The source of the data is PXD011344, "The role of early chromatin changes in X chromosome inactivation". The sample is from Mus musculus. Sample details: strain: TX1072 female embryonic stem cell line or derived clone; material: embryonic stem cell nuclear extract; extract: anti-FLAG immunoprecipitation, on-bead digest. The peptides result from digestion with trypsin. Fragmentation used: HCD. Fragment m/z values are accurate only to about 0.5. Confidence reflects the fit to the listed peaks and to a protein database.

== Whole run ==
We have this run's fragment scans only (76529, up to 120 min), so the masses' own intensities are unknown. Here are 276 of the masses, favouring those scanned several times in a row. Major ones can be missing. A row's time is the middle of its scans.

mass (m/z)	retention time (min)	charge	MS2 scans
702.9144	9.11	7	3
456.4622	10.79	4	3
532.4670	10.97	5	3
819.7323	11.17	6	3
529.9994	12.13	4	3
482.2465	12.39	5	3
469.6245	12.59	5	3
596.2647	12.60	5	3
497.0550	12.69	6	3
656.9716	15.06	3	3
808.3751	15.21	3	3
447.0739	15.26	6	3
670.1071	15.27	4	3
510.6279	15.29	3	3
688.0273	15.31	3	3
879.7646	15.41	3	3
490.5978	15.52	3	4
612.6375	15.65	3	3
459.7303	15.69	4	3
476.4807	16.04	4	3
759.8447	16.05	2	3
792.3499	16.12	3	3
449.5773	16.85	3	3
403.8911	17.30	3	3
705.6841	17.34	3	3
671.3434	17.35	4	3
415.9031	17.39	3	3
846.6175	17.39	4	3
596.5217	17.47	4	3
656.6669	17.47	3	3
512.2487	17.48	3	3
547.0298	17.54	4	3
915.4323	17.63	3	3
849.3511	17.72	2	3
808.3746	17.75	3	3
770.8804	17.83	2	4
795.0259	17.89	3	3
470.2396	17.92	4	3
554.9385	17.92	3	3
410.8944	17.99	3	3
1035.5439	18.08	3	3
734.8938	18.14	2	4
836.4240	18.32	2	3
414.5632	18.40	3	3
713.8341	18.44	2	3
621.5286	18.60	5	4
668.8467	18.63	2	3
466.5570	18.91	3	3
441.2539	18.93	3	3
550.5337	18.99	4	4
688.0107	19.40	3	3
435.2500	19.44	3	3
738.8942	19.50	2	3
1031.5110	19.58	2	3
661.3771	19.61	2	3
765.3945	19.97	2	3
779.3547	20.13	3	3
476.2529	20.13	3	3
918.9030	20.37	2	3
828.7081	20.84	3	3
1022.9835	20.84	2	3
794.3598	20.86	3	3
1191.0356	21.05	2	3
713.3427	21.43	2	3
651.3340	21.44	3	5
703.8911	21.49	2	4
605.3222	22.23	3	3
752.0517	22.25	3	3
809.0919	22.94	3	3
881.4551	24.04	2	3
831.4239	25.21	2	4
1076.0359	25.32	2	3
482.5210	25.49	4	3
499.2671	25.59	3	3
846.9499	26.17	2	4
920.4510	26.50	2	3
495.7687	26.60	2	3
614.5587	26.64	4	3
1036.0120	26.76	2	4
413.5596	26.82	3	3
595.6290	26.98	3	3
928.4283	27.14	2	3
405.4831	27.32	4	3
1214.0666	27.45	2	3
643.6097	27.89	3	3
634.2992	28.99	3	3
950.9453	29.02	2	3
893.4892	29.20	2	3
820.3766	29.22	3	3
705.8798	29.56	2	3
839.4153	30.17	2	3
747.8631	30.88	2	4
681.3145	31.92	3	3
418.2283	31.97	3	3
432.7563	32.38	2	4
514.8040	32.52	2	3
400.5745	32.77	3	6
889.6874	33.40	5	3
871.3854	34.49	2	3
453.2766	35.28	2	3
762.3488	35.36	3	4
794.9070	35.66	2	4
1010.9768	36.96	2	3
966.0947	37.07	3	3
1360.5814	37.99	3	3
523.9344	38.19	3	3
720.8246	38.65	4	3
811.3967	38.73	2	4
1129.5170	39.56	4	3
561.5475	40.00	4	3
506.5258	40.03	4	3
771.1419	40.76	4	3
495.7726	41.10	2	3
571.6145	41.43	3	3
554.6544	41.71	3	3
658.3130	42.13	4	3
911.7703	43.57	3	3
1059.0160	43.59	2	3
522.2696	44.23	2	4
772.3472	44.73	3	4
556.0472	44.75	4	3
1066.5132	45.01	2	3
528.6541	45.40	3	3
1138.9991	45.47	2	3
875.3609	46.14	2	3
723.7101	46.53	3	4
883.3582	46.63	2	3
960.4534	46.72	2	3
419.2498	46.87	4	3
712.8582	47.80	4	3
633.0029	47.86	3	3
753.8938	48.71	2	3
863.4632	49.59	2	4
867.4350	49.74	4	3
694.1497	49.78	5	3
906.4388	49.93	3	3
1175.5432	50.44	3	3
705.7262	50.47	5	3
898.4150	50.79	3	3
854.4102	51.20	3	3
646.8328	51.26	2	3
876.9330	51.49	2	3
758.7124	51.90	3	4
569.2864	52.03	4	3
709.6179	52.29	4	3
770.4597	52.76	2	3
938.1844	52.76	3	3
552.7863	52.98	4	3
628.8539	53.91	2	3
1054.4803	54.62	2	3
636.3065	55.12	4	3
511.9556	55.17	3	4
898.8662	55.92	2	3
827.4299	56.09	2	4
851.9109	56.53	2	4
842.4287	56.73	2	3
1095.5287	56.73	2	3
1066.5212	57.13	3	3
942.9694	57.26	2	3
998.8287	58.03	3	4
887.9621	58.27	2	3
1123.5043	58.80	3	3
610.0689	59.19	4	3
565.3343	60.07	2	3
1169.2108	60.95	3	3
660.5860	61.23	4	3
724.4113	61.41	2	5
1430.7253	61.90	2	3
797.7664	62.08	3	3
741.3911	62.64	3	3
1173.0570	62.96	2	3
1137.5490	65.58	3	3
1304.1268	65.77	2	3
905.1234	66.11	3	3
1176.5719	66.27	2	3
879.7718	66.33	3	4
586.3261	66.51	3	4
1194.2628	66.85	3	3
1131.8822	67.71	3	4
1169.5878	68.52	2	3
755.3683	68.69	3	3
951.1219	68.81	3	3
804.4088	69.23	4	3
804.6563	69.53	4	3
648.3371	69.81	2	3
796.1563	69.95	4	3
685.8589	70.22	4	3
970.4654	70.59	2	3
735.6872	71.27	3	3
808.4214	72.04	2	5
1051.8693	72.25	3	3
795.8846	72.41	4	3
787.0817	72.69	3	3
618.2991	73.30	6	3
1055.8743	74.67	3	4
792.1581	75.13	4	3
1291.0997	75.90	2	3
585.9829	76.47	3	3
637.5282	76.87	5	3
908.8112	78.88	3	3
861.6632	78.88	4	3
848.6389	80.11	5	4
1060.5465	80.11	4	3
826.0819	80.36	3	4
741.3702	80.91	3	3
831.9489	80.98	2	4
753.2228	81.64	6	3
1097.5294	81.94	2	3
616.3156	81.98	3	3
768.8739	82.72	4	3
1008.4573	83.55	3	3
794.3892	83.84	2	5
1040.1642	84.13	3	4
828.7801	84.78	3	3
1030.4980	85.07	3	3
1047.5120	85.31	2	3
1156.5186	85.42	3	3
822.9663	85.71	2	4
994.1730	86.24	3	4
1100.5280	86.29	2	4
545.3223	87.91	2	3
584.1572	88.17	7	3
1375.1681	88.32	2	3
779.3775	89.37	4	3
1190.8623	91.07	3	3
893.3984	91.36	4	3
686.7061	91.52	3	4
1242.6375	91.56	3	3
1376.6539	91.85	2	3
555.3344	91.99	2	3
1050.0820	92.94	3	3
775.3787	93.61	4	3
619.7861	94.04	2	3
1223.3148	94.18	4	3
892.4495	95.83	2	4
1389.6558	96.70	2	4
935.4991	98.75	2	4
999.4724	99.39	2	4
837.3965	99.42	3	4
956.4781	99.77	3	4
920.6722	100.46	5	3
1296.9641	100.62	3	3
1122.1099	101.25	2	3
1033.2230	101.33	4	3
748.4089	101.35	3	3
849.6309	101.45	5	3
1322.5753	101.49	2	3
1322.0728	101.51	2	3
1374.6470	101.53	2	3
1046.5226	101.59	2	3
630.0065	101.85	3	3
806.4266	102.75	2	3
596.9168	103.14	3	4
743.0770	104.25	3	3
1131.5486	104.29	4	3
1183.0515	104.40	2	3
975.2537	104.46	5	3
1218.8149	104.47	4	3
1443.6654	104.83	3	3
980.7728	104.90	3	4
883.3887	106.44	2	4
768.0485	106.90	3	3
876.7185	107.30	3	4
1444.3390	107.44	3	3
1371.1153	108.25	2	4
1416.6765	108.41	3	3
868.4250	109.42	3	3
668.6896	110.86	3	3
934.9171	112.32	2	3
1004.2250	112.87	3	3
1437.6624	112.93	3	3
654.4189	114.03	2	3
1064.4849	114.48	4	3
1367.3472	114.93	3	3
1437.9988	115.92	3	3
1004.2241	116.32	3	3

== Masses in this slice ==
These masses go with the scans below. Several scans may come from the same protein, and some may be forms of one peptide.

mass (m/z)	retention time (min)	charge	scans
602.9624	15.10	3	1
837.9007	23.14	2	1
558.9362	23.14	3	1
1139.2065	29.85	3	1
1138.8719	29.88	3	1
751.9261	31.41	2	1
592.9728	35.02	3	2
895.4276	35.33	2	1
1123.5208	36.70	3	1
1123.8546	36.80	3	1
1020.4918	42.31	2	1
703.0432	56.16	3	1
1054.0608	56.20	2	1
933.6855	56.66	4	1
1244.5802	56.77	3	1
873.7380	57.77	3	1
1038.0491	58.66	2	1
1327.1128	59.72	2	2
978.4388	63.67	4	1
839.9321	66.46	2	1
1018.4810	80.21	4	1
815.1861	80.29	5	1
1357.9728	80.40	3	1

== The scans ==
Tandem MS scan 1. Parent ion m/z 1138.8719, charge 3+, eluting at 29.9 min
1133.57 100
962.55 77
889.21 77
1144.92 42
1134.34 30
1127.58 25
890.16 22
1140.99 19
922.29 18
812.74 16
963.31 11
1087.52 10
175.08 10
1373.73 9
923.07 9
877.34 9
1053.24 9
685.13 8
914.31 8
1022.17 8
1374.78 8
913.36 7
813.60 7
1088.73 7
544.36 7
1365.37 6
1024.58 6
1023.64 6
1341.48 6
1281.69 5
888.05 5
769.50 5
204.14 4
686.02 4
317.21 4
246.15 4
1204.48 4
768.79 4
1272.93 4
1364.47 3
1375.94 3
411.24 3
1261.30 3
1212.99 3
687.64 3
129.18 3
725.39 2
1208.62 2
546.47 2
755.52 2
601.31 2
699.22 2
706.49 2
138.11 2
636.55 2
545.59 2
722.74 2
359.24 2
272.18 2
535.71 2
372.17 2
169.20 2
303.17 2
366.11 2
Rank 1: MNAVDSVHSADSRYEESPAPALPQTSGASQRR
Confidence: good
Fragment assignments:
- y1, 175.08
- b2, 246.15
- b3, 317.21
- y10++, 544.36
- y4, 546.47
- y12++, 636.55
- y13++, 685.13
- b7-H2O, 699.22
- y16++, 812.74
- y17++, 877.34
- a9, 913.36
- y27+++, 962.55
- y10, 1087.52
- b11, 1127.58
- y21++, 1144.92
- b23++, 1212.99

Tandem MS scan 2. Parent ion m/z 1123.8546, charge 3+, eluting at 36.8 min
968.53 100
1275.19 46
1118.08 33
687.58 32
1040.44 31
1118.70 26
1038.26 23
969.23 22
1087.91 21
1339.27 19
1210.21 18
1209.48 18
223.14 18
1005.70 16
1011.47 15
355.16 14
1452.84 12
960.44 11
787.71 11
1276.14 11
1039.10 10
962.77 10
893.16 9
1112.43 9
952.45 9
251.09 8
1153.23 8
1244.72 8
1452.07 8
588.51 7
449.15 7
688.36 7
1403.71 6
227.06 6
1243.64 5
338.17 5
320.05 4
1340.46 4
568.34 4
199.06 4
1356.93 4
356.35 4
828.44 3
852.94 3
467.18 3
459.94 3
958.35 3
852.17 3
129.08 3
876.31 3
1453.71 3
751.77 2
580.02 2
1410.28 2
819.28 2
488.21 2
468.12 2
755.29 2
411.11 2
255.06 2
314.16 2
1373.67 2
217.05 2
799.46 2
Rank 1: unassigned

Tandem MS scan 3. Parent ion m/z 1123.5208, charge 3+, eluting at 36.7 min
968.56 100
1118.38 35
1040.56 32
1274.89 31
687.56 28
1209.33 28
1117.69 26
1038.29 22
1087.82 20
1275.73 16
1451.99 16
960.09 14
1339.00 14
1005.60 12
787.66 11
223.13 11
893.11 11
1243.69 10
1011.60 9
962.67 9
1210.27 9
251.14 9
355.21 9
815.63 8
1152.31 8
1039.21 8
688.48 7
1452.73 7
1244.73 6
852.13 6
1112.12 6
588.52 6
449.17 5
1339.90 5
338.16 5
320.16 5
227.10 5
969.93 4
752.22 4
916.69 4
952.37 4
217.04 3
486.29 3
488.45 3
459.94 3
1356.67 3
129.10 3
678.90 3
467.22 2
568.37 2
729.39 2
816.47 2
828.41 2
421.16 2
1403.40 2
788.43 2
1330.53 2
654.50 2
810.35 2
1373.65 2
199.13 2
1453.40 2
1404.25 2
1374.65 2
Rank 1: SYSEPEKMNEVGVSEEAEPTPCGPPRPAQPR
Confidence: firm
Fragment assignments:
- a2, 223.13
- b2, 251.14
- b3-H2O, 320.16
- b3, 338.16
- b4-H2O, 449.17
- y8++, 459.94
- b4, 467.22
- y9++, 488.45
- y5, 568.37
- y11++, 588.52
- y13++, 687.56
- y15++, 787.66
- y16++, 852.13
- y25+++, 893.11
- y17++, 916.69
- b8, 952.37
- y18++, 960.09
- y27+++, 968.56
- y28+++, 1011.60
- y20++ or b19-H2O++, 1038.29
- y29+++, 1040.56
- y21++, 1087.82
- prec-H2O+++, 1117.69
- y22++, 1152.31
- y23++, 1209.33
- y24++ or b24++, 1274.89
- y25++, 1339.00
- y13-NH3, 1356.67
- y13, 1373.65
- y13 isotope, 1374.65
- y26++, 1403.40
- y27++, 1451.99

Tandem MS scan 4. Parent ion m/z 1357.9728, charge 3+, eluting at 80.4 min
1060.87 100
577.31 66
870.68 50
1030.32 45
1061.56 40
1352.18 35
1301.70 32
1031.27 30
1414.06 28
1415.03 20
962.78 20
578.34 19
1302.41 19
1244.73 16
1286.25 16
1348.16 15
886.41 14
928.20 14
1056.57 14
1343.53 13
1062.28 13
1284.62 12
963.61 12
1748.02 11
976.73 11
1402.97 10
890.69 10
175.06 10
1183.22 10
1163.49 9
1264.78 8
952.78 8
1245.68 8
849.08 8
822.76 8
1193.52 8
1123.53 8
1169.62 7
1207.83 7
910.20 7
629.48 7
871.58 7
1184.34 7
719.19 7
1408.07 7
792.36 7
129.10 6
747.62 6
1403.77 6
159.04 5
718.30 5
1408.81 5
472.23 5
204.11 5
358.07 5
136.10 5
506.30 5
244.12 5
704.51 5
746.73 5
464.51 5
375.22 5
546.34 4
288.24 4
Rank 1: SQSTFQLYSEAEREASWSEDRPGTPESPLLDAPFSR via the M+1 peak
Confidence: good
Fragment assignments:
- imm. Y, 136.10
- imm. W, 159.04
- y1, 175.06
- y2-H2O, 244.12
- y4, 506.30
- y5, 577.31
- y5 isotope, 578.34
- b7, 792.36
- y23+++, 849.08
- y16++, 870.68
- y17++, 928.20
- y21-H2O++, 1163.49
- b21++, 1244.73
- y34+++, 1286.25
- a12, 1343.53
- b31++, 1748.02

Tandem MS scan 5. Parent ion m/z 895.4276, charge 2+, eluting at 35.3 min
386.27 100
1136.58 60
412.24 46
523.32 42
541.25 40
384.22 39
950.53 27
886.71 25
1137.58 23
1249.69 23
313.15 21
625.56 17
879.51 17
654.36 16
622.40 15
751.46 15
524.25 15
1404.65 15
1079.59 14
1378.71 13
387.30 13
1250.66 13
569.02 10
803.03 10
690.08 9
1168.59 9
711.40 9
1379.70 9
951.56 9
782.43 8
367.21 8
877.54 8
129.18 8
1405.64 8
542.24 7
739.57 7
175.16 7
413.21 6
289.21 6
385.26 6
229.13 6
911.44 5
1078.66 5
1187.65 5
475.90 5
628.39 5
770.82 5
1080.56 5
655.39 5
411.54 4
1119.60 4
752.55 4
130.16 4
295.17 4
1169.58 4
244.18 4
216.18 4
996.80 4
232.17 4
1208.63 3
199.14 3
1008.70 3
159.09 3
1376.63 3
Rank 1: (pyro)-QSNVELGEAQEVHPGGR
Confidence: firm
Fragment assignments:
- y1, 175.16
- b2, 199.14
- y2, 232.17
- y3, 289.21
- b3-H2O, 295.17
- b3, 313.15
- a4, 384.22
- y4, 386.27
- y4 isotope, 387.30
- b4, 412.24
- b4 isotope, 413.21
- y9++, 475.90
- y5, 523.32
- b5, 541.25
- b5 isotope, 542.24
- y11++, 569.02
- y6, 622.40
- y12++, 625.56
- b6, 654.36
- b6 isotope, 655.39
- y13++, 690.08
- b7, 711.40
- y14++, 739.57
- y7, 751.46
- y7 isotope, 752.55
- y8, 879.51
- prec-H2O++, 886.71
- b9, 911.44
- y9, 950.53
- y9 isotope, 951.56
- y10, 1079.59
- y10 isotope, 1080.56
- y11-NH3, 1119.60
- y11, 1136.58
- y11 isotope, 1137.58
- b11, 1168.59
- b11 isotope, 1169.58
- y12, 1249.69
- y12 isotope, 1250.66
- a13, 1376.63
- y13, 1378.71
- y13 isotope, 1379.70
- b13, 1404.65
- b13 isotope, 1405.64

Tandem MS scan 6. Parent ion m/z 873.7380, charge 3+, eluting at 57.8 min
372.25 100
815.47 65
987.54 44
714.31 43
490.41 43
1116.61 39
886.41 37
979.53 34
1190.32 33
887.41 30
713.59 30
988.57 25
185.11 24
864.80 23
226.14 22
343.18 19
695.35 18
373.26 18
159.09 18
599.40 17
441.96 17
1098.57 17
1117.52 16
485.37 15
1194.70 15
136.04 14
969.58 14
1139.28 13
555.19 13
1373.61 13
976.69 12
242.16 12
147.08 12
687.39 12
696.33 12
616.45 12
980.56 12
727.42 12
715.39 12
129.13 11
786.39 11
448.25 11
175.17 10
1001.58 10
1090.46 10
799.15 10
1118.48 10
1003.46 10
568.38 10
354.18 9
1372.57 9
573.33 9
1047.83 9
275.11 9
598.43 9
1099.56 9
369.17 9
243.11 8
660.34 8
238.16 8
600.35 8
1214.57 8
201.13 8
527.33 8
Rank 1: GTPSPSWSQQCSGSLETATDNLPQK
Confidence: firm
Fragment assignments:
- y1-H2O, 129.13
- y1, 147.08
- b3-H2O, 238.16
- y2, 275.11
- b4, 343.18
- y3-H2O, 354.18
- y3, 372.25
- y3 isotope, 373.26
- y4, 485.37
- b6, 527.33
- y5, 599.40
- y5 isotope, 600.35
- y13++, 687.39
- b7-H2O, 695.35
- y6, 714.31
- y6 isotope, 715.39
- y7, 815.47
- y8, 886.41
- y9-H2O, 969.58
- y9, 987.54
- y9 isotope, 988.57
- y20++, 1090.46
- y10-H2O, 1098.57
- y10, 1116.61
- y10 isotope, 1117.52
- y21++, 1139.28
- b14-H2O, 1372.57
- y13 or b14-NH3, 1373.61

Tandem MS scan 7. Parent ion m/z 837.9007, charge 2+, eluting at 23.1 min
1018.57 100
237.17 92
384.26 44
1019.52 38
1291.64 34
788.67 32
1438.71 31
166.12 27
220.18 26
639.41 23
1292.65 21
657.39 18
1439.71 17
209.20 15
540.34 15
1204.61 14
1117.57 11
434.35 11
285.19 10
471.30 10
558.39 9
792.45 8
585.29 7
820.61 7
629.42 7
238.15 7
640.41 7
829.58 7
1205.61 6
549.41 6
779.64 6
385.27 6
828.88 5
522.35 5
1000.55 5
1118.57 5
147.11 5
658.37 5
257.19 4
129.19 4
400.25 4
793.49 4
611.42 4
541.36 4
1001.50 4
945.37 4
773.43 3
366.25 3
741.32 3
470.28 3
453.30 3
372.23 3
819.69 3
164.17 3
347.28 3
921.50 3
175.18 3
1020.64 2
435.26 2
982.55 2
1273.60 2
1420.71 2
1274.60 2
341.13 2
Rank 1: VHFSSVPENEDSSLK
Confidence: firm
Fragment assignments:
- y1-H2O, 129.19
- y1, 147.11
- a2, 209.20
- b2-NH3, 220.18
- b2, 237.17
- y3, 347.28
- b3-H2O, 366.25
- b3, 384.26
- b3 isotope, 385.27
- y4, 434.35
- y4 isotope, 435.26
- b4-H2O, 453.30
- b4, 471.30
- b5-H2O, 540.34
- b5-H2O isotope, 541.36
- y5, 549.41
- b5, 558.39
- a6, 629.42
- b6-H2O, 639.41
- b6-H2O isotope, 640.41
- b6, 657.39
- b6 isotope, 658.37
- y14++, 788.67
- y7, 792.45
- y7 isotope, 793.49
- y8, 921.50
- y9-H2O, 1000.55
- y9, 1018.57
- y9 isotope, 1019.52
- y10, 1117.57
- y10 isotope, 1118.57
- y11, 1204.61
- y11 isotope, 1205.61
- y12-H2O, 1273.60
- y12, 1291.64
- y12 isotope, 1292.65
- y13-H2O, 1420.71
- y13, 1438.71
- y13 isotope, 1439.71

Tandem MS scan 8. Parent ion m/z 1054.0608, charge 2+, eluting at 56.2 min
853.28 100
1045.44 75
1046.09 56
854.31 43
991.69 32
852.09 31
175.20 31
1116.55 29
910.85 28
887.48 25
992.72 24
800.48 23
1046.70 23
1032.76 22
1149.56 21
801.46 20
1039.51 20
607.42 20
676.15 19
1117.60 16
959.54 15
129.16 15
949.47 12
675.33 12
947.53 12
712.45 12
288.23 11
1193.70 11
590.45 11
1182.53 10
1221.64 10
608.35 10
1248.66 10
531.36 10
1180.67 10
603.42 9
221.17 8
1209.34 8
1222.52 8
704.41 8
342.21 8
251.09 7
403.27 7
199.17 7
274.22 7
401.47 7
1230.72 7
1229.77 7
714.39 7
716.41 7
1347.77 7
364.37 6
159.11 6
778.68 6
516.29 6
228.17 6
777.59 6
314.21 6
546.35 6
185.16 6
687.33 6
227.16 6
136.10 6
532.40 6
Rank 1: SAEDLLERSDTLAVPVHVR
Confidence: firm
Fragment assignments:
- b2, 159.11
- y1, 175.20
- y2, 274.22
- b3, 288.23
- b4, 403.27
- b5, 516.29
- y5-NH3, 590.45
- y5, 607.42
- y5 isotope, 608.35
- y12++, 675.33
- y7, 777.59
- y15++, 853.28
- y16++, 910.85
- y9, 991.69
- y9 isotope, 992.72
- prec-H2O++, 1045.44
- b10, 1116.55
- b10 isotope, 1117.60
- y11, 1193.70

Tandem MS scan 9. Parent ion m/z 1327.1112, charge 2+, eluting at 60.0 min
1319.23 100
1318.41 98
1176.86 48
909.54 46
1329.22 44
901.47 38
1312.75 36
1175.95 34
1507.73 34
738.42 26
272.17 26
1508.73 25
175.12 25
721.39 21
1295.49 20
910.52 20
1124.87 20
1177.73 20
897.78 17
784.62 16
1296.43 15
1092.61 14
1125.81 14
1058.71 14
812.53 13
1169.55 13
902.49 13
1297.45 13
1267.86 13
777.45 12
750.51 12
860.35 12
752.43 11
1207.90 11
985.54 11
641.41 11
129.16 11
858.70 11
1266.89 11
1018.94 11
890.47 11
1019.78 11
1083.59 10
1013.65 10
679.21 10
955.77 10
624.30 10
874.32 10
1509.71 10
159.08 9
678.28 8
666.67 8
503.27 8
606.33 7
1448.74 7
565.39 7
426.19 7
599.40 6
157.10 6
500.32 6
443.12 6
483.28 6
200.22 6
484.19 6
Rank 1: RDSAYSSFSTSSSIFEYPPPGGSAR
Confidence: good
Fragment assignments:
- a1, 129.16
- y1-H2O, 157.10
- y1, 175.12
- b2, 272.17
- a5, 565.39
- y7-NH3, 624.30
- y7, 641.41
- y8-NH3, 721.39
- y8, 738.42
- b15++, 812.53
- y9, 901.47
- y9 isotope, 902.49
- prec-H2O++, 1318.41
- a14, 1448.74

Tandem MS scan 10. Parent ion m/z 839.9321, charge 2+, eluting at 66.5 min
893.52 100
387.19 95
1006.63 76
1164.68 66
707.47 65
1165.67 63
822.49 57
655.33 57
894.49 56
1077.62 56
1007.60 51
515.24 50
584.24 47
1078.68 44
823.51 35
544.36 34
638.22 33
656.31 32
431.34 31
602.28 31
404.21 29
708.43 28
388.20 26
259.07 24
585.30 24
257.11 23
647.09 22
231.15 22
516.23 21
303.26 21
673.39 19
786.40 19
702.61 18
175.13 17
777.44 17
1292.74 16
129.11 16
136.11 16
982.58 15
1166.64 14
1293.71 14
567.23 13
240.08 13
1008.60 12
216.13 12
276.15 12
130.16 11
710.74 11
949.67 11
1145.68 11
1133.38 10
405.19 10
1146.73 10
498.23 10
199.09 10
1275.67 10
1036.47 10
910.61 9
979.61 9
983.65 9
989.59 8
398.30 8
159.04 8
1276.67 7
Rank 1: (pyro)-QFQQSALADYIQRK
Confidence: firm
Fragment assignments:
- y1-H2O, 129.11
- imm. Y, 136.11
- a2, 231.15
- b2, 259.07
- y2, 303.26
- b3, 387.19
- b3 isotope, 388.20
- y3, 431.34
- b4-NH3, 498.23
- b4, 515.24
- b4 isotope, 516.23
- y4, 544.36
- b5-H2O, 584.24
- b5, 602.28
- y11++, 647.09
- b6-H2O, 655.33
- b6-H2O isotope, 656.31
- b6, 673.39
- y5, 707.47
- y5 isotope, 708.43
- b7, 786.40
- y6, 822.49
- y6 isotope, 823.51
- y7, 893.52
- y7 isotope, 894.49
- y8-NH3, 989.59
- y8, 1006.63
- y8 isotope, 1007.60
- y9, 1077.62
- y9 isotope, 1078.68
- y10, 1164.68
- y11-NH3, 1275.67
- y11-NH3 isotope, 1276.67
- y11, 1292.74
- y11 isotope, 1293.71

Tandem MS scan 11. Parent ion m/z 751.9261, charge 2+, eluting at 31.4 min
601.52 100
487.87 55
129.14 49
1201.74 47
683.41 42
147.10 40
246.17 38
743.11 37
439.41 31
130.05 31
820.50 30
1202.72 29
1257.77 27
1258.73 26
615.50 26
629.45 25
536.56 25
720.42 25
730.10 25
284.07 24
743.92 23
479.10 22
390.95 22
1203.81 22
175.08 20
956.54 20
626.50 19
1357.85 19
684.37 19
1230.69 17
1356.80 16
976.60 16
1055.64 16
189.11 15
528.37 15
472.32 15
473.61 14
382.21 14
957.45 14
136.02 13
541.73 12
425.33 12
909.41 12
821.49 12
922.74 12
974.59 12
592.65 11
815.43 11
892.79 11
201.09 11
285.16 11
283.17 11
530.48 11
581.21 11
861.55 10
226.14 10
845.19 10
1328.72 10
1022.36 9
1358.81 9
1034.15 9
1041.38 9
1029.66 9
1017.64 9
Rank 1: TSLPQRPPPPWVK
Confidence: firm
Fragment assignments:
- y1-H2O, 129.14
- y1, 147.10
- b2, 189.11
- y2, 246.17
- b8++, 439.41
- b9++, 487.87
- y10++, 601.52
- y5, 626.50
- b6, 683.41
- b6 isotope, 684.37
- prec-H2O++, 743.11
- y7, 820.50
- y7 isotope, 821.49
- b9-H2O, 956.54
- b9-H2O isotope, 957.45
- b9, 974.59
- y8, 976.60
- y10, 1201.74
- y10 isotope, 1202.72
- b11, 1257.77
- b11 isotope, 1258.73
- b12, 1356.80

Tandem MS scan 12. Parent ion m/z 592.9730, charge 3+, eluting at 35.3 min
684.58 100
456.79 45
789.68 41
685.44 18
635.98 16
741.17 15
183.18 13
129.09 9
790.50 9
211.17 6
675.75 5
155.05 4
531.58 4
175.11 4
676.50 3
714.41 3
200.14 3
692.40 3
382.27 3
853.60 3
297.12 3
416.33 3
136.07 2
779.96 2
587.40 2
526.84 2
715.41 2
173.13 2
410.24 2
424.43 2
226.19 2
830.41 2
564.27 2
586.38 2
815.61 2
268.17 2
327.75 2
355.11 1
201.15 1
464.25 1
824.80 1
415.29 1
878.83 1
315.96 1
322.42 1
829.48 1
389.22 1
Rank 1: AGAPLPPTRSDSYAAFR
Confidence: firm
Fragment assignments:
- b2, 129.09
- imm. Y, 136.07
- y1, 175.11
- b3-NH3, 183.18
- b3, 200.14
- b4, 297.12
- a5, 382.27
- y12+++, 456.79
- y11++, 635.98
- y12++, 684.58
- y6, 714.41
- y13++, 741.17
- y14++, 789.68
- y16++, 853.60

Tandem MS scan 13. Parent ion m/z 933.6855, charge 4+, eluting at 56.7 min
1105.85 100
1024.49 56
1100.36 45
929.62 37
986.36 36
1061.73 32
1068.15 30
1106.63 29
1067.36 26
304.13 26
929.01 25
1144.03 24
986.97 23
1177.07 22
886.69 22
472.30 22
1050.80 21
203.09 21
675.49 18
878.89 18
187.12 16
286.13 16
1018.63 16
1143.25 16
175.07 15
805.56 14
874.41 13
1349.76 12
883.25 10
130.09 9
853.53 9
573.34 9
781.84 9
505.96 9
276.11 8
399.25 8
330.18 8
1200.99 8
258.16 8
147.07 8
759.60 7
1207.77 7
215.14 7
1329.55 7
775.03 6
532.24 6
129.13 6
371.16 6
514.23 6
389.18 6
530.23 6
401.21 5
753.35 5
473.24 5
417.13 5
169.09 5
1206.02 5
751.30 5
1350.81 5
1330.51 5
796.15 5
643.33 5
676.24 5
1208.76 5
Rank 1: MATLDENGNQNEASRPGFAFCQPLEHNSVTPVEK via the M+1 peak
Confidence: speculative
Lower-ranked matches: MATLDENGNQNEASRPGFAFCQPLEHN(deam)SVTPVEK - speculative; MATLDEN(deam)GNQNEASRPGFAFCQPLEHNSVTPVEK - speculative; MATLDENGNQN(deam)EASRPGFAFCQPLEHNSVTPVEK - speculative
Fragment assignments under the best match:
- y1-H2O, 129.13
- y1-NH3, 130.09
- y1, 147.07
- a2, 175.07
- b2, 203.09
- y2-H2O, 258.16
- y2 or a3, 276.11
- b3-H2O, 286.13
- b3, 304.13
- a4, 389.18
- b4-H2O, 399.25
- b4, 417.13
- y4, 472.30
- y4 isotope, 473.24
- y9++, 505.96
- b5-H2O, 514.23
- b5, 532.24
- y5, 573.34
- y12++, 675.49
- y7, 759.60
- y21+++, 781.84
- y22+++, 805.56
- y24+++, 886.69
- prec-H2O++++, 929.01
- y27+++, 986.36
- y28+++, 1024.49
- y19++, 1050.80
- y30+++, 1105.85
- y31+++, 1143.25
- y32+++, 1177.07
- y22++, 1207.77
- y24++, 1329.55
- y12, 1349.76
- y12 isotope, 1350.81

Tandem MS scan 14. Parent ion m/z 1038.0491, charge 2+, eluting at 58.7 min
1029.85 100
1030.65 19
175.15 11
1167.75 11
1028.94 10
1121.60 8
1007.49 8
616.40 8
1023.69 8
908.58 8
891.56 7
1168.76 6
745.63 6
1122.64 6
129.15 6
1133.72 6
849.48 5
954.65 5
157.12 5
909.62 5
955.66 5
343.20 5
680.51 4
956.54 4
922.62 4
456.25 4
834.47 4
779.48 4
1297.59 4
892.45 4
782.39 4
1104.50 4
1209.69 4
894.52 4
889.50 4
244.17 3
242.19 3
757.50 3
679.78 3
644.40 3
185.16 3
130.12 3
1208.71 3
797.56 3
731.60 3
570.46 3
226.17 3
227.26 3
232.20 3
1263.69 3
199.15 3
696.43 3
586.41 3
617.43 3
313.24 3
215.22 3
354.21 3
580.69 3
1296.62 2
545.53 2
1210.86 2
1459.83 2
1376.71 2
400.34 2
Rank 1: RGVSSEYEVNPSALLLQGR
Confidence: firm
Fragment assignments:
- a1, 129.15
- y1-H2O, 157.12
- y1, 175.15
- y2-NH3, 215.22
- y2, 232.20
- b3, 313.24
- y3-NH3, 343.20
- b4, 400.34
- y4-NH3, 456.25
- y5, 586.41
- b6, 616.40
- b6 isotope, 617.43
- b7, 779.48
- b8-NH3, 891.56
- b8-NH3 isotope, 892.45
- b8, 908.58
- b8 isotope, 909.62
- y9, 954.65
- b9, 1007.49
- prec-H2O++, 1028.94
- b10-NH3, 1104.50
- b10, 1121.60
- b10 isotope, 1122.64
- y11, 1167.75
- y11 isotope, 1168.76
- b13, 1376.71
- y13, 1459.83

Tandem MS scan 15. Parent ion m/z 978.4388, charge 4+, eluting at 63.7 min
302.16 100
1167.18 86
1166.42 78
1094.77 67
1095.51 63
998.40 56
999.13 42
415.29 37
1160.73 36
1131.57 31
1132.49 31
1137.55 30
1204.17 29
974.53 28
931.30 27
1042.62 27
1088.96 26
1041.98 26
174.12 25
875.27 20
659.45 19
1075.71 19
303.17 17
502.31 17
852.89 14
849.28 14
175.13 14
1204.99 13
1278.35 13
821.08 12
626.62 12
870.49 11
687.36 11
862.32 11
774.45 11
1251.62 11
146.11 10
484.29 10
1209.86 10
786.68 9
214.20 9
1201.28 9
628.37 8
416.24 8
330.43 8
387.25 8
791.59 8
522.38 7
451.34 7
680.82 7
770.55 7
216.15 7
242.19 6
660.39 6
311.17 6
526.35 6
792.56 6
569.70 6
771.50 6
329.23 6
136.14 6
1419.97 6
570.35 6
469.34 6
Rank 1: (ac)-MQISQGTMGPPWHQSYHSSSSTSDLSNYDHAYLR
Confidence: firm
Fragment assignments:
- imm. Y, 136.14
- a1, 146.11
- b1, 174.12
- y1, 175.13
- b2, 302.16
- y5++, 330.43
- a3, 387.25
- b3, 415.29
- b3 isotope, 416.24
- y3, 451.34
- y7++, 469.34
- b4-H2O, 484.29
- b4, 502.31
- y4, 522.38
- y8++, 526.35
- y9++, 569.70
- y10++, 626.62
- y5, 659.45
- y5 isotope, 660.39
- y18+++, 680.82
- b6, 687.36
- b7-H2O, 770.55
- y6, 774.45
- b21+++, 786.68
- b23+++, 849.28
- y26+++, 998.40
- y27+++, 1041.98
- y28+++, 1075.71
- y29+++, 1094.77
- y30+++, 1137.55
- y31+++, 1166.42
- y32+++, 1204.17
- y21++, 1209.86
- y10, 1251.62
- y22++, 1278.35
- y24++, 1419.97

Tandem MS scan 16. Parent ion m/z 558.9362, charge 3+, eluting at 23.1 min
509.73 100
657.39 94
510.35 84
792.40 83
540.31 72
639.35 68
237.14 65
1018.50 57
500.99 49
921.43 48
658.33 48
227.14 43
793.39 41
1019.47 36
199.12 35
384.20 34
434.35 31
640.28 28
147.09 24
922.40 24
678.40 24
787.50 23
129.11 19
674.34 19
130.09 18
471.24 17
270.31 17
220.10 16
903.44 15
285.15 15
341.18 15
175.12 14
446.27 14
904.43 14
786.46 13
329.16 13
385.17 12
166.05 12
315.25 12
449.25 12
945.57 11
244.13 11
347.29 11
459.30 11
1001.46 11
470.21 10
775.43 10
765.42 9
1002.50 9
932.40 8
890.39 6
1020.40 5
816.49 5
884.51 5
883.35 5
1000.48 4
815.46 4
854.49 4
The same neutral mass as scan 7, in a different charge state and at about the same time. Shared peaks include scan 7's b4, b6, y1, y3, y4, y7, y8 and y9.
Rank 1: VHFSSVPENEDSSLK
Confidence: firm
Fragment assignments:
- y1-H2O, 129.11
- y1, 147.09
- b2, 237.14
- b6++ or y3-H2O, 329.16
- y3, 347.29
- b3, 384.20
- b3 isotope, 385.17
- y4, 434.35
- b4, 471.24
- y9++, 509.73
- b5-H2O, 540.31
- b6-H2O, 639.35
- b6-H2O isotope, 640.28
- b6, 657.39
- b6 isotope, 658.33
- y6, 678.40
- y7, 792.40
- y7 isotope, 793.39
- b8, 883.35
- y8-H2O, 903.44
- y8, 921.43
- y8 isotope, 922.40
- y9-H2O, 1000.48
- y9-NH3, 1001.46
- y9, 1018.50
- y9 isotope, 1019.47

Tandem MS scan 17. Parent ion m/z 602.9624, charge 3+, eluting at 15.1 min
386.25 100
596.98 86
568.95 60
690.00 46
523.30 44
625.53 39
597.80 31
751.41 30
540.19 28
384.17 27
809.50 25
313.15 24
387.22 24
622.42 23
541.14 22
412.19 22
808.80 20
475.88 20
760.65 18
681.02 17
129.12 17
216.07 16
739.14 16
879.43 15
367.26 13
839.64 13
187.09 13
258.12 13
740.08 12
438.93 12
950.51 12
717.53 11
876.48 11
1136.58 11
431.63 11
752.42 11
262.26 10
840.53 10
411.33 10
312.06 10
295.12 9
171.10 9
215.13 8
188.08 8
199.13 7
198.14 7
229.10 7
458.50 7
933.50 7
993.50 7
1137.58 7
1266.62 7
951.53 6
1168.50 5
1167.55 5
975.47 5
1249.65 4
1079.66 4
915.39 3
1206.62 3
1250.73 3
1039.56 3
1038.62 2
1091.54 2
Relative to scan 5, the neutral mass is about 17.02 Da heavier. The peaks in common include scan 5's y9, y9++, y10, y11, y11++, y12, y12++ and y13++. Moved by the same mass: that scan's b2 to 216.07.
Rank 1: QSNVELGEAQEVHPGGR
Confidence: firm
Fragment assignments:
- b2-H2O, 198.14
- b2-NH3, 199.13
- y2-NH3 or b4++, 215.13
- b2, 216.07
- y5++, 262.26
- b3-NH3, 313.15
- y4, 386.25
- y4 isotope, 387.22
- b4-NH3, 412.19
- y9++, 475.88
- y5, 523.30
- y10++ or b5-H2O, 540.19
- y11++, 568.95
- prec-H2O+++, 596.98
- y6, 622.42
- y12++, 625.53
- y13-H2O++, 681.02
- y13++, 690.00
- y7, 751.41
- y7 isotope, 752.42
- y8, 879.43
- y9-NH3, 933.50
- y9, 950.51
- y9 isotope, 951.53
- b10-NH3, 1039.56
- y10, 1079.66
- y11, 1136.58
- y11 isotope, 1137.58
- b11-H2O, 1167.55
- b11-NH3, 1168.50
- y12, 1249.65
- y12 isotope, 1250.73
- b12-H2O, 1266.62

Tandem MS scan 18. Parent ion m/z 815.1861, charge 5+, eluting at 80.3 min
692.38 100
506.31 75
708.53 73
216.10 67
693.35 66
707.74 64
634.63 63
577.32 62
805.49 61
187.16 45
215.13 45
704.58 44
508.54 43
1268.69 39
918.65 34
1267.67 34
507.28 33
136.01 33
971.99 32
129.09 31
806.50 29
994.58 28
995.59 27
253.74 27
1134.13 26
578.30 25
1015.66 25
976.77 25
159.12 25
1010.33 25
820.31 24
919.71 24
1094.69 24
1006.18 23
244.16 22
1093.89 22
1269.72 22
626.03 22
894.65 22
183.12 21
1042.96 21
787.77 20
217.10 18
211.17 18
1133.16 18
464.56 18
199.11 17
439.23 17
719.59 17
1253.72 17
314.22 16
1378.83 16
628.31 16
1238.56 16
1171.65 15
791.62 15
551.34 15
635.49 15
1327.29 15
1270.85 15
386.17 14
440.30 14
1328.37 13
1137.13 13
Rank 1: SQSTFQLYSEAEREASWSEDRPGTPESPLLDAPFSR via the M+1 peak
Confidence: good
Fragment assignments:
- imm. Y, 136.01
- imm. W, 159.12
- b2-NH3, 199.11
- b2, 216.10
- y2-H2O, 244.16
- y4++, 253.74
- b4-H2O, 386.17
- y4, 506.31
- y4 isotope, 507.28
- y9++, 508.54
- b5, 551.34
- y5, 577.32
- y5 isotope, 578.30
- y6, 692.38
- y7, 805.49
- y7 isotope, 806.50
- y8, 918.65
- y8 isotope, 919.71
- y9, 1015.66
- y29+++, 1093.89
- b10, 1171.65

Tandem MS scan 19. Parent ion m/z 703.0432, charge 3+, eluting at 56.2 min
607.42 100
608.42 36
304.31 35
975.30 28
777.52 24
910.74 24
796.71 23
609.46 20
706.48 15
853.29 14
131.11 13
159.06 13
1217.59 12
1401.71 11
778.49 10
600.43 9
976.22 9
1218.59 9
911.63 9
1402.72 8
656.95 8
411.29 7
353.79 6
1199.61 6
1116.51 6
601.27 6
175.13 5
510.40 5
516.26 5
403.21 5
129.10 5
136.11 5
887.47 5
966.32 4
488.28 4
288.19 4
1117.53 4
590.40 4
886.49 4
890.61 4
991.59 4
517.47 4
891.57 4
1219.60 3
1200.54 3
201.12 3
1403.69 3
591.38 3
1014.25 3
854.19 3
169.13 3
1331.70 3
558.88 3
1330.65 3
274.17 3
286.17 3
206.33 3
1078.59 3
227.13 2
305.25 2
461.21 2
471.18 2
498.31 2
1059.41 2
The same neutral mass as scan 8, at another charge and at about the same time. Recurring here: that scan's b10, y1, y2, y5, y7, y9, y15++ and y16++.
Rank 1: SAEDLLERSDTLAVPVHVR
Confidence: firm
Fragment assignments:
- a2, 131.11
- b2, 159.06
- y1, 175.13
- y3++, 206.33
- y2, 274.17
- b3, 288.19
- y5++, 304.31
- y6++, 353.79
- b4, 403.21
- y3, 411.29
- b5-H2O, 498.31
- y4, 510.40
- b5, 516.26
- b10++, 558.88
- y5-NH3, 590.40
- b11-H2O++, 600.43
- y5, 607.42
- y5 isotope, 608.42
- b12-H2O++, 656.95
- y6, 706.48
- y7, 777.52
- y7 isotope, 778.49
- y14++, 796.71
- y15++, 853.29
- a8, 886.49
- y8, 890.61
- y16++, 910.74
- y17++, 975.30
- y9, 991.59
- b10, 1116.51
- b10 isotope, 1117.53
- b11-H2O, 1199.61
- b11, 1217.59
- b11 isotope, 1218.59
- b12, 1330.65
- b13, 1401.71
- b13 isotope, 1402.72

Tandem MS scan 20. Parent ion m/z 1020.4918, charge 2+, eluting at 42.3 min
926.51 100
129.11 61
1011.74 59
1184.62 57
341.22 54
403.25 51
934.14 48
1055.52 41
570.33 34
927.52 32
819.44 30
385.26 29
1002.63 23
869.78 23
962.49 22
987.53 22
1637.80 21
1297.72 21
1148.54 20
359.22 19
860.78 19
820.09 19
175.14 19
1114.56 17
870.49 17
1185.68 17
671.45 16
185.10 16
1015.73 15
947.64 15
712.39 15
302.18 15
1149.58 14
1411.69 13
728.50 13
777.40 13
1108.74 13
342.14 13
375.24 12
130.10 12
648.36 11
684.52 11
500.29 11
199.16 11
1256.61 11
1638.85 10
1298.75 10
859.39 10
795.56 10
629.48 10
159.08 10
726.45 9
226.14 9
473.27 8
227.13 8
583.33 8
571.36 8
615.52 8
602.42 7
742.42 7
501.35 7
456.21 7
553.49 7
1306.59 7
Rank 1: (ac)-MKTPENLEEPSATPNPSR
Confidence: firm
Fragment assignments:
- y1, 175.14
- b2, 302.18
- y3-H2O, 341.22
- y3, 359.22
- a3, 375.24
- b3-H2O, 385.26
- b3, 403.25
- y4-NH3, 456.21
- y4, 473.27
- b4, 500.29
- y5-NH3, 553.49
- y5, 570.33
- y5 isotope, 571.36
- b5, 629.48
- y6, 671.45
- b6-NH3, 726.45
- y7, 742.42
- y15++, 819.44
- y9, 926.51
- y9 isotope, 927.52
- y17++, 934.14
- prec-H2O++, 1011.74
- y10, 1055.52
- b9, 1114.56
- y11, 1184.62
- y11 isotope, 1185.68
- y12, 1297.72
- y12 isotope, 1298.75
- y13, 1411.69
- y15, 1637.80
- y15 isotope, 1638.85

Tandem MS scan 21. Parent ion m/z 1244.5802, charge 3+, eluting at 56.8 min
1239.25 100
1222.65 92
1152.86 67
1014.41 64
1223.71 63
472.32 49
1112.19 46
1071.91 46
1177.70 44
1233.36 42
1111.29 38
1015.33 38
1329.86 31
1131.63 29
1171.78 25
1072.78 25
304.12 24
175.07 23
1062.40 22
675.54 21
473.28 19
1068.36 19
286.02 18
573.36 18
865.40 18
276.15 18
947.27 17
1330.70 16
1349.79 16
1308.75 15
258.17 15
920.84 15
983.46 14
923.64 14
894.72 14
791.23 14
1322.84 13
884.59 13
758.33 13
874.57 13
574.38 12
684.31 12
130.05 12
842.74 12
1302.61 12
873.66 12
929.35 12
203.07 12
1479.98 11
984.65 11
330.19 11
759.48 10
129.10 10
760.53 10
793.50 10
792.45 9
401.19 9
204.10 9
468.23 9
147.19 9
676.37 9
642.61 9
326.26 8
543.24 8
Rank 1: MATLDENGNQNEASRPGFAFCQPLEHNSVTPVEK via the M+1 peak
Confidence: tentative
Lower-ranked matches: MATLDEN(deam)GNQNEASRPGFAFCQPLEHNSVTPVEK - speculative; MATLDENGN(deam)QNEASRPGFAFCQPLEHNSVTPVEK - speculative
Fragment assignments under the best match:
- y1-H2O, 129.10
- y1, 147.19
- a2, 175.07
- b2, 203.07
- y2-H2O, 258.17
- y2, 276.15
- b3, 304.12
- y4, 472.32
- y4 isotope, 473.28
- y5, 573.36
- y12++, 675.54
- b7-NH3, 758.33
- y14++, 791.23
- y8, 873.66
- b17-H2O++, 884.59
- b9-NH3 or y25+++, 929.35
- b32+++, 1152.86
- y12, 1349.79

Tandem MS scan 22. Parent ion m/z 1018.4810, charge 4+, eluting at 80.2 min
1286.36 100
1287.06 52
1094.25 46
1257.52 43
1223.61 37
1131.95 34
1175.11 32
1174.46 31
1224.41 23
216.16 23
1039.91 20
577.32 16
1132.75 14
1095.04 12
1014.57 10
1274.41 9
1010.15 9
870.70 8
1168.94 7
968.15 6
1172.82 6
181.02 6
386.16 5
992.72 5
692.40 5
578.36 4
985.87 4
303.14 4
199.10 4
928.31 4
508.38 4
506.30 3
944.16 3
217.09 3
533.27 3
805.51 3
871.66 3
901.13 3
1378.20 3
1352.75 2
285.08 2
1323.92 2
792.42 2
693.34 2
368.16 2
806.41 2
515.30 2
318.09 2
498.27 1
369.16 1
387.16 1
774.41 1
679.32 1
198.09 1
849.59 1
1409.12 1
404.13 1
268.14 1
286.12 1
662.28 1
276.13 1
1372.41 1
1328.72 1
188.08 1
Rank 1: SQSTFQLYSEAEREASWSEDRPGTPESPLLDAPFSR
Confidence: firm
Fragment assignments:
- b2-NH3, 199.10
- b2, 216.16
- b3-H2O, 285.08
- b3, 303.14
- b4-H2O, 386.16
- b4-H2O isotope, 387.16
- y4, 506.30
- y9++, 508.38
- b5-H2O, 533.27
- y5, 577.32
- y5 isotope, 578.36
- y6, 692.40
- y6 isotope, 693.34
- y7, 805.51
- y7 isotope, 806.41
- y16++, 870.70
- y24+++, 901.13
- y17++, 928.31
- y25+++, 944.16
- y18++, 992.72
- y28+++, 1039.91
- y29+++, 1094.25
- y30+++, 1131.95
- y21++, 1172.82
- y31+++, 1174.46
- y32+++, 1223.61
- y34+++, 1286.36

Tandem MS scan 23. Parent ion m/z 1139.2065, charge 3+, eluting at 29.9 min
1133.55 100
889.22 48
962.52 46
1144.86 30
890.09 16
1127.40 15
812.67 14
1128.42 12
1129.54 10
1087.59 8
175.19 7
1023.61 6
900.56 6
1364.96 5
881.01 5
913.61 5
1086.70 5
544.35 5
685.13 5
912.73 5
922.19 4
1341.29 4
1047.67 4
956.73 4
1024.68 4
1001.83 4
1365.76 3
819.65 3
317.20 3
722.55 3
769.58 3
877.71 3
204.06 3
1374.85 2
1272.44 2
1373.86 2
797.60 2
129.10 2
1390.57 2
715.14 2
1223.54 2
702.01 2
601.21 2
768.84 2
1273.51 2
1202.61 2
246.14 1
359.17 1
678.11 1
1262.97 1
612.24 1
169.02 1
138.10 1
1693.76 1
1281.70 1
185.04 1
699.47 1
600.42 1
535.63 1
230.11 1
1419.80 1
Rank 1: MNAVDSVHSADSRYEESPAPALPQTSGASQRR via the M+1 peak
Confidence: speculative
Lower-ranked matches: MNAVDSVHSADSRYEESPAPALPQ(deam)TSGASQRR - speculative; MNAVDSVHSADSR(cit)YEESPAPALPQTSGASQRR - speculative; MNAVDSVHSADSRYEESPAPALPQTSGASQ(deam)RR - speculative
Fragment assignments under the best match:
- y1, 175.19
- b2, 246.14
- b3, 317.20
- y10++, 544.35
- y13++, 685.13
- y16++, 812.67
- y27+++, 962.52
- y10, 1087.59
- b11, 1127.40
- b11 isotope, 1128.42
- y21++, 1144.86

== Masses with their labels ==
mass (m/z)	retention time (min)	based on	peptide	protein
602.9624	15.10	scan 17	QSNVELGEAQEVHPGGR	Shroom3
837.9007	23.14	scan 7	VHFSSVPENEDSSLK	Shroom3
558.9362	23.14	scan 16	VHFSSVPENEDSSLK	Shroom3
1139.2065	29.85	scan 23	MNAVDSVHSADSRYEESPAPALPQTSGASQRR via the M+1 peak (only a guess)	Shroom3, if the peptide is right
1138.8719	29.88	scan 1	MNAVDSVHSADSRYEESPAPALPQTSGASQRR	Shroom3
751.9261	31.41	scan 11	TSLPQRPPPPWVK	Shroom3
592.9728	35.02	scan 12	AGAPLPPTRSDSYAAFR	Shroom3
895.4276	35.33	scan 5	(pyro)-QSNVELGEAQEVHPGGR	Shroom3
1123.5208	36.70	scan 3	SYSEPEKMNEVGVSEEAEPTPCGPPRPAQPR	Shroom3
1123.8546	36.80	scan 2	unassigned	-
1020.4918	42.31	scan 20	(ac)-MKTPENLEEPSATPNPSR	Shroom3
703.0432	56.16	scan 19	SAEDLLERSDTLAVPVHVR	Shroom3
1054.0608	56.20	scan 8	SAEDLLERSDTLAVPVHVR	Shroom3
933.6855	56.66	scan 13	MATLDENGNQNEASRPGFAFCQPLEHNSVTPVEK via the M+1 peak (only a guess)	Shroom3, if the peptide is right
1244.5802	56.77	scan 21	MATLDENGNQNEASRPGFAFCQPLEHNSVTPVEK via the M+1 peak (only a guess)	Shroom3, if the peptide is right
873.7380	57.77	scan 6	GTPSPSWSQQCSGSLETATDNLPQK	Shroom3
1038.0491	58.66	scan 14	RGVSSEYEVNPSALLLQGR	Shroom3
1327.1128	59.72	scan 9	RDSAYSSFSTSSSIFEYPPPGGSAR	Shroom3
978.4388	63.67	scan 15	(ac)-MQISQGTMGPPWHQSYHSSSSTSDLSNYDHAYLR	Shroom3
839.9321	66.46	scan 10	(pyro)-QFQQSALADYIQRK	Shroom3
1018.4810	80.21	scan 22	SQSTFQLYSEAEREASWSEDRPGTPESPLLDAPFSR	Shroom3
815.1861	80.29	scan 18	SQSTFQLYSEAEREASWSEDRPGTPESPLLDAPFSR via the M+1 peak	Shroom3
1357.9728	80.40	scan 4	SQSTFQLYSEAEREASWSEDRPGTPESPLLDAPFSR via the M+1 peak	Shroom3

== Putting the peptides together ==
- Scans 1, 3, 4, 5, 6, 7, 8, 9, 10, 11, 12, 14, 15, 16, 17, 18, 19, 20 and 22: 14 peptides of Protein Shroom3 (Shroom3, Q9QXN0). These scans cover residues 1-18, 177-210, 256-280, 315-333, 355-396, 556-570, 674-690, 722-753, 886-921, 1012-1042, 1074-1087, 1219-1237 and 1414-1426 of its 1986 residues. Scans 13, 21 and 23 may belong here too.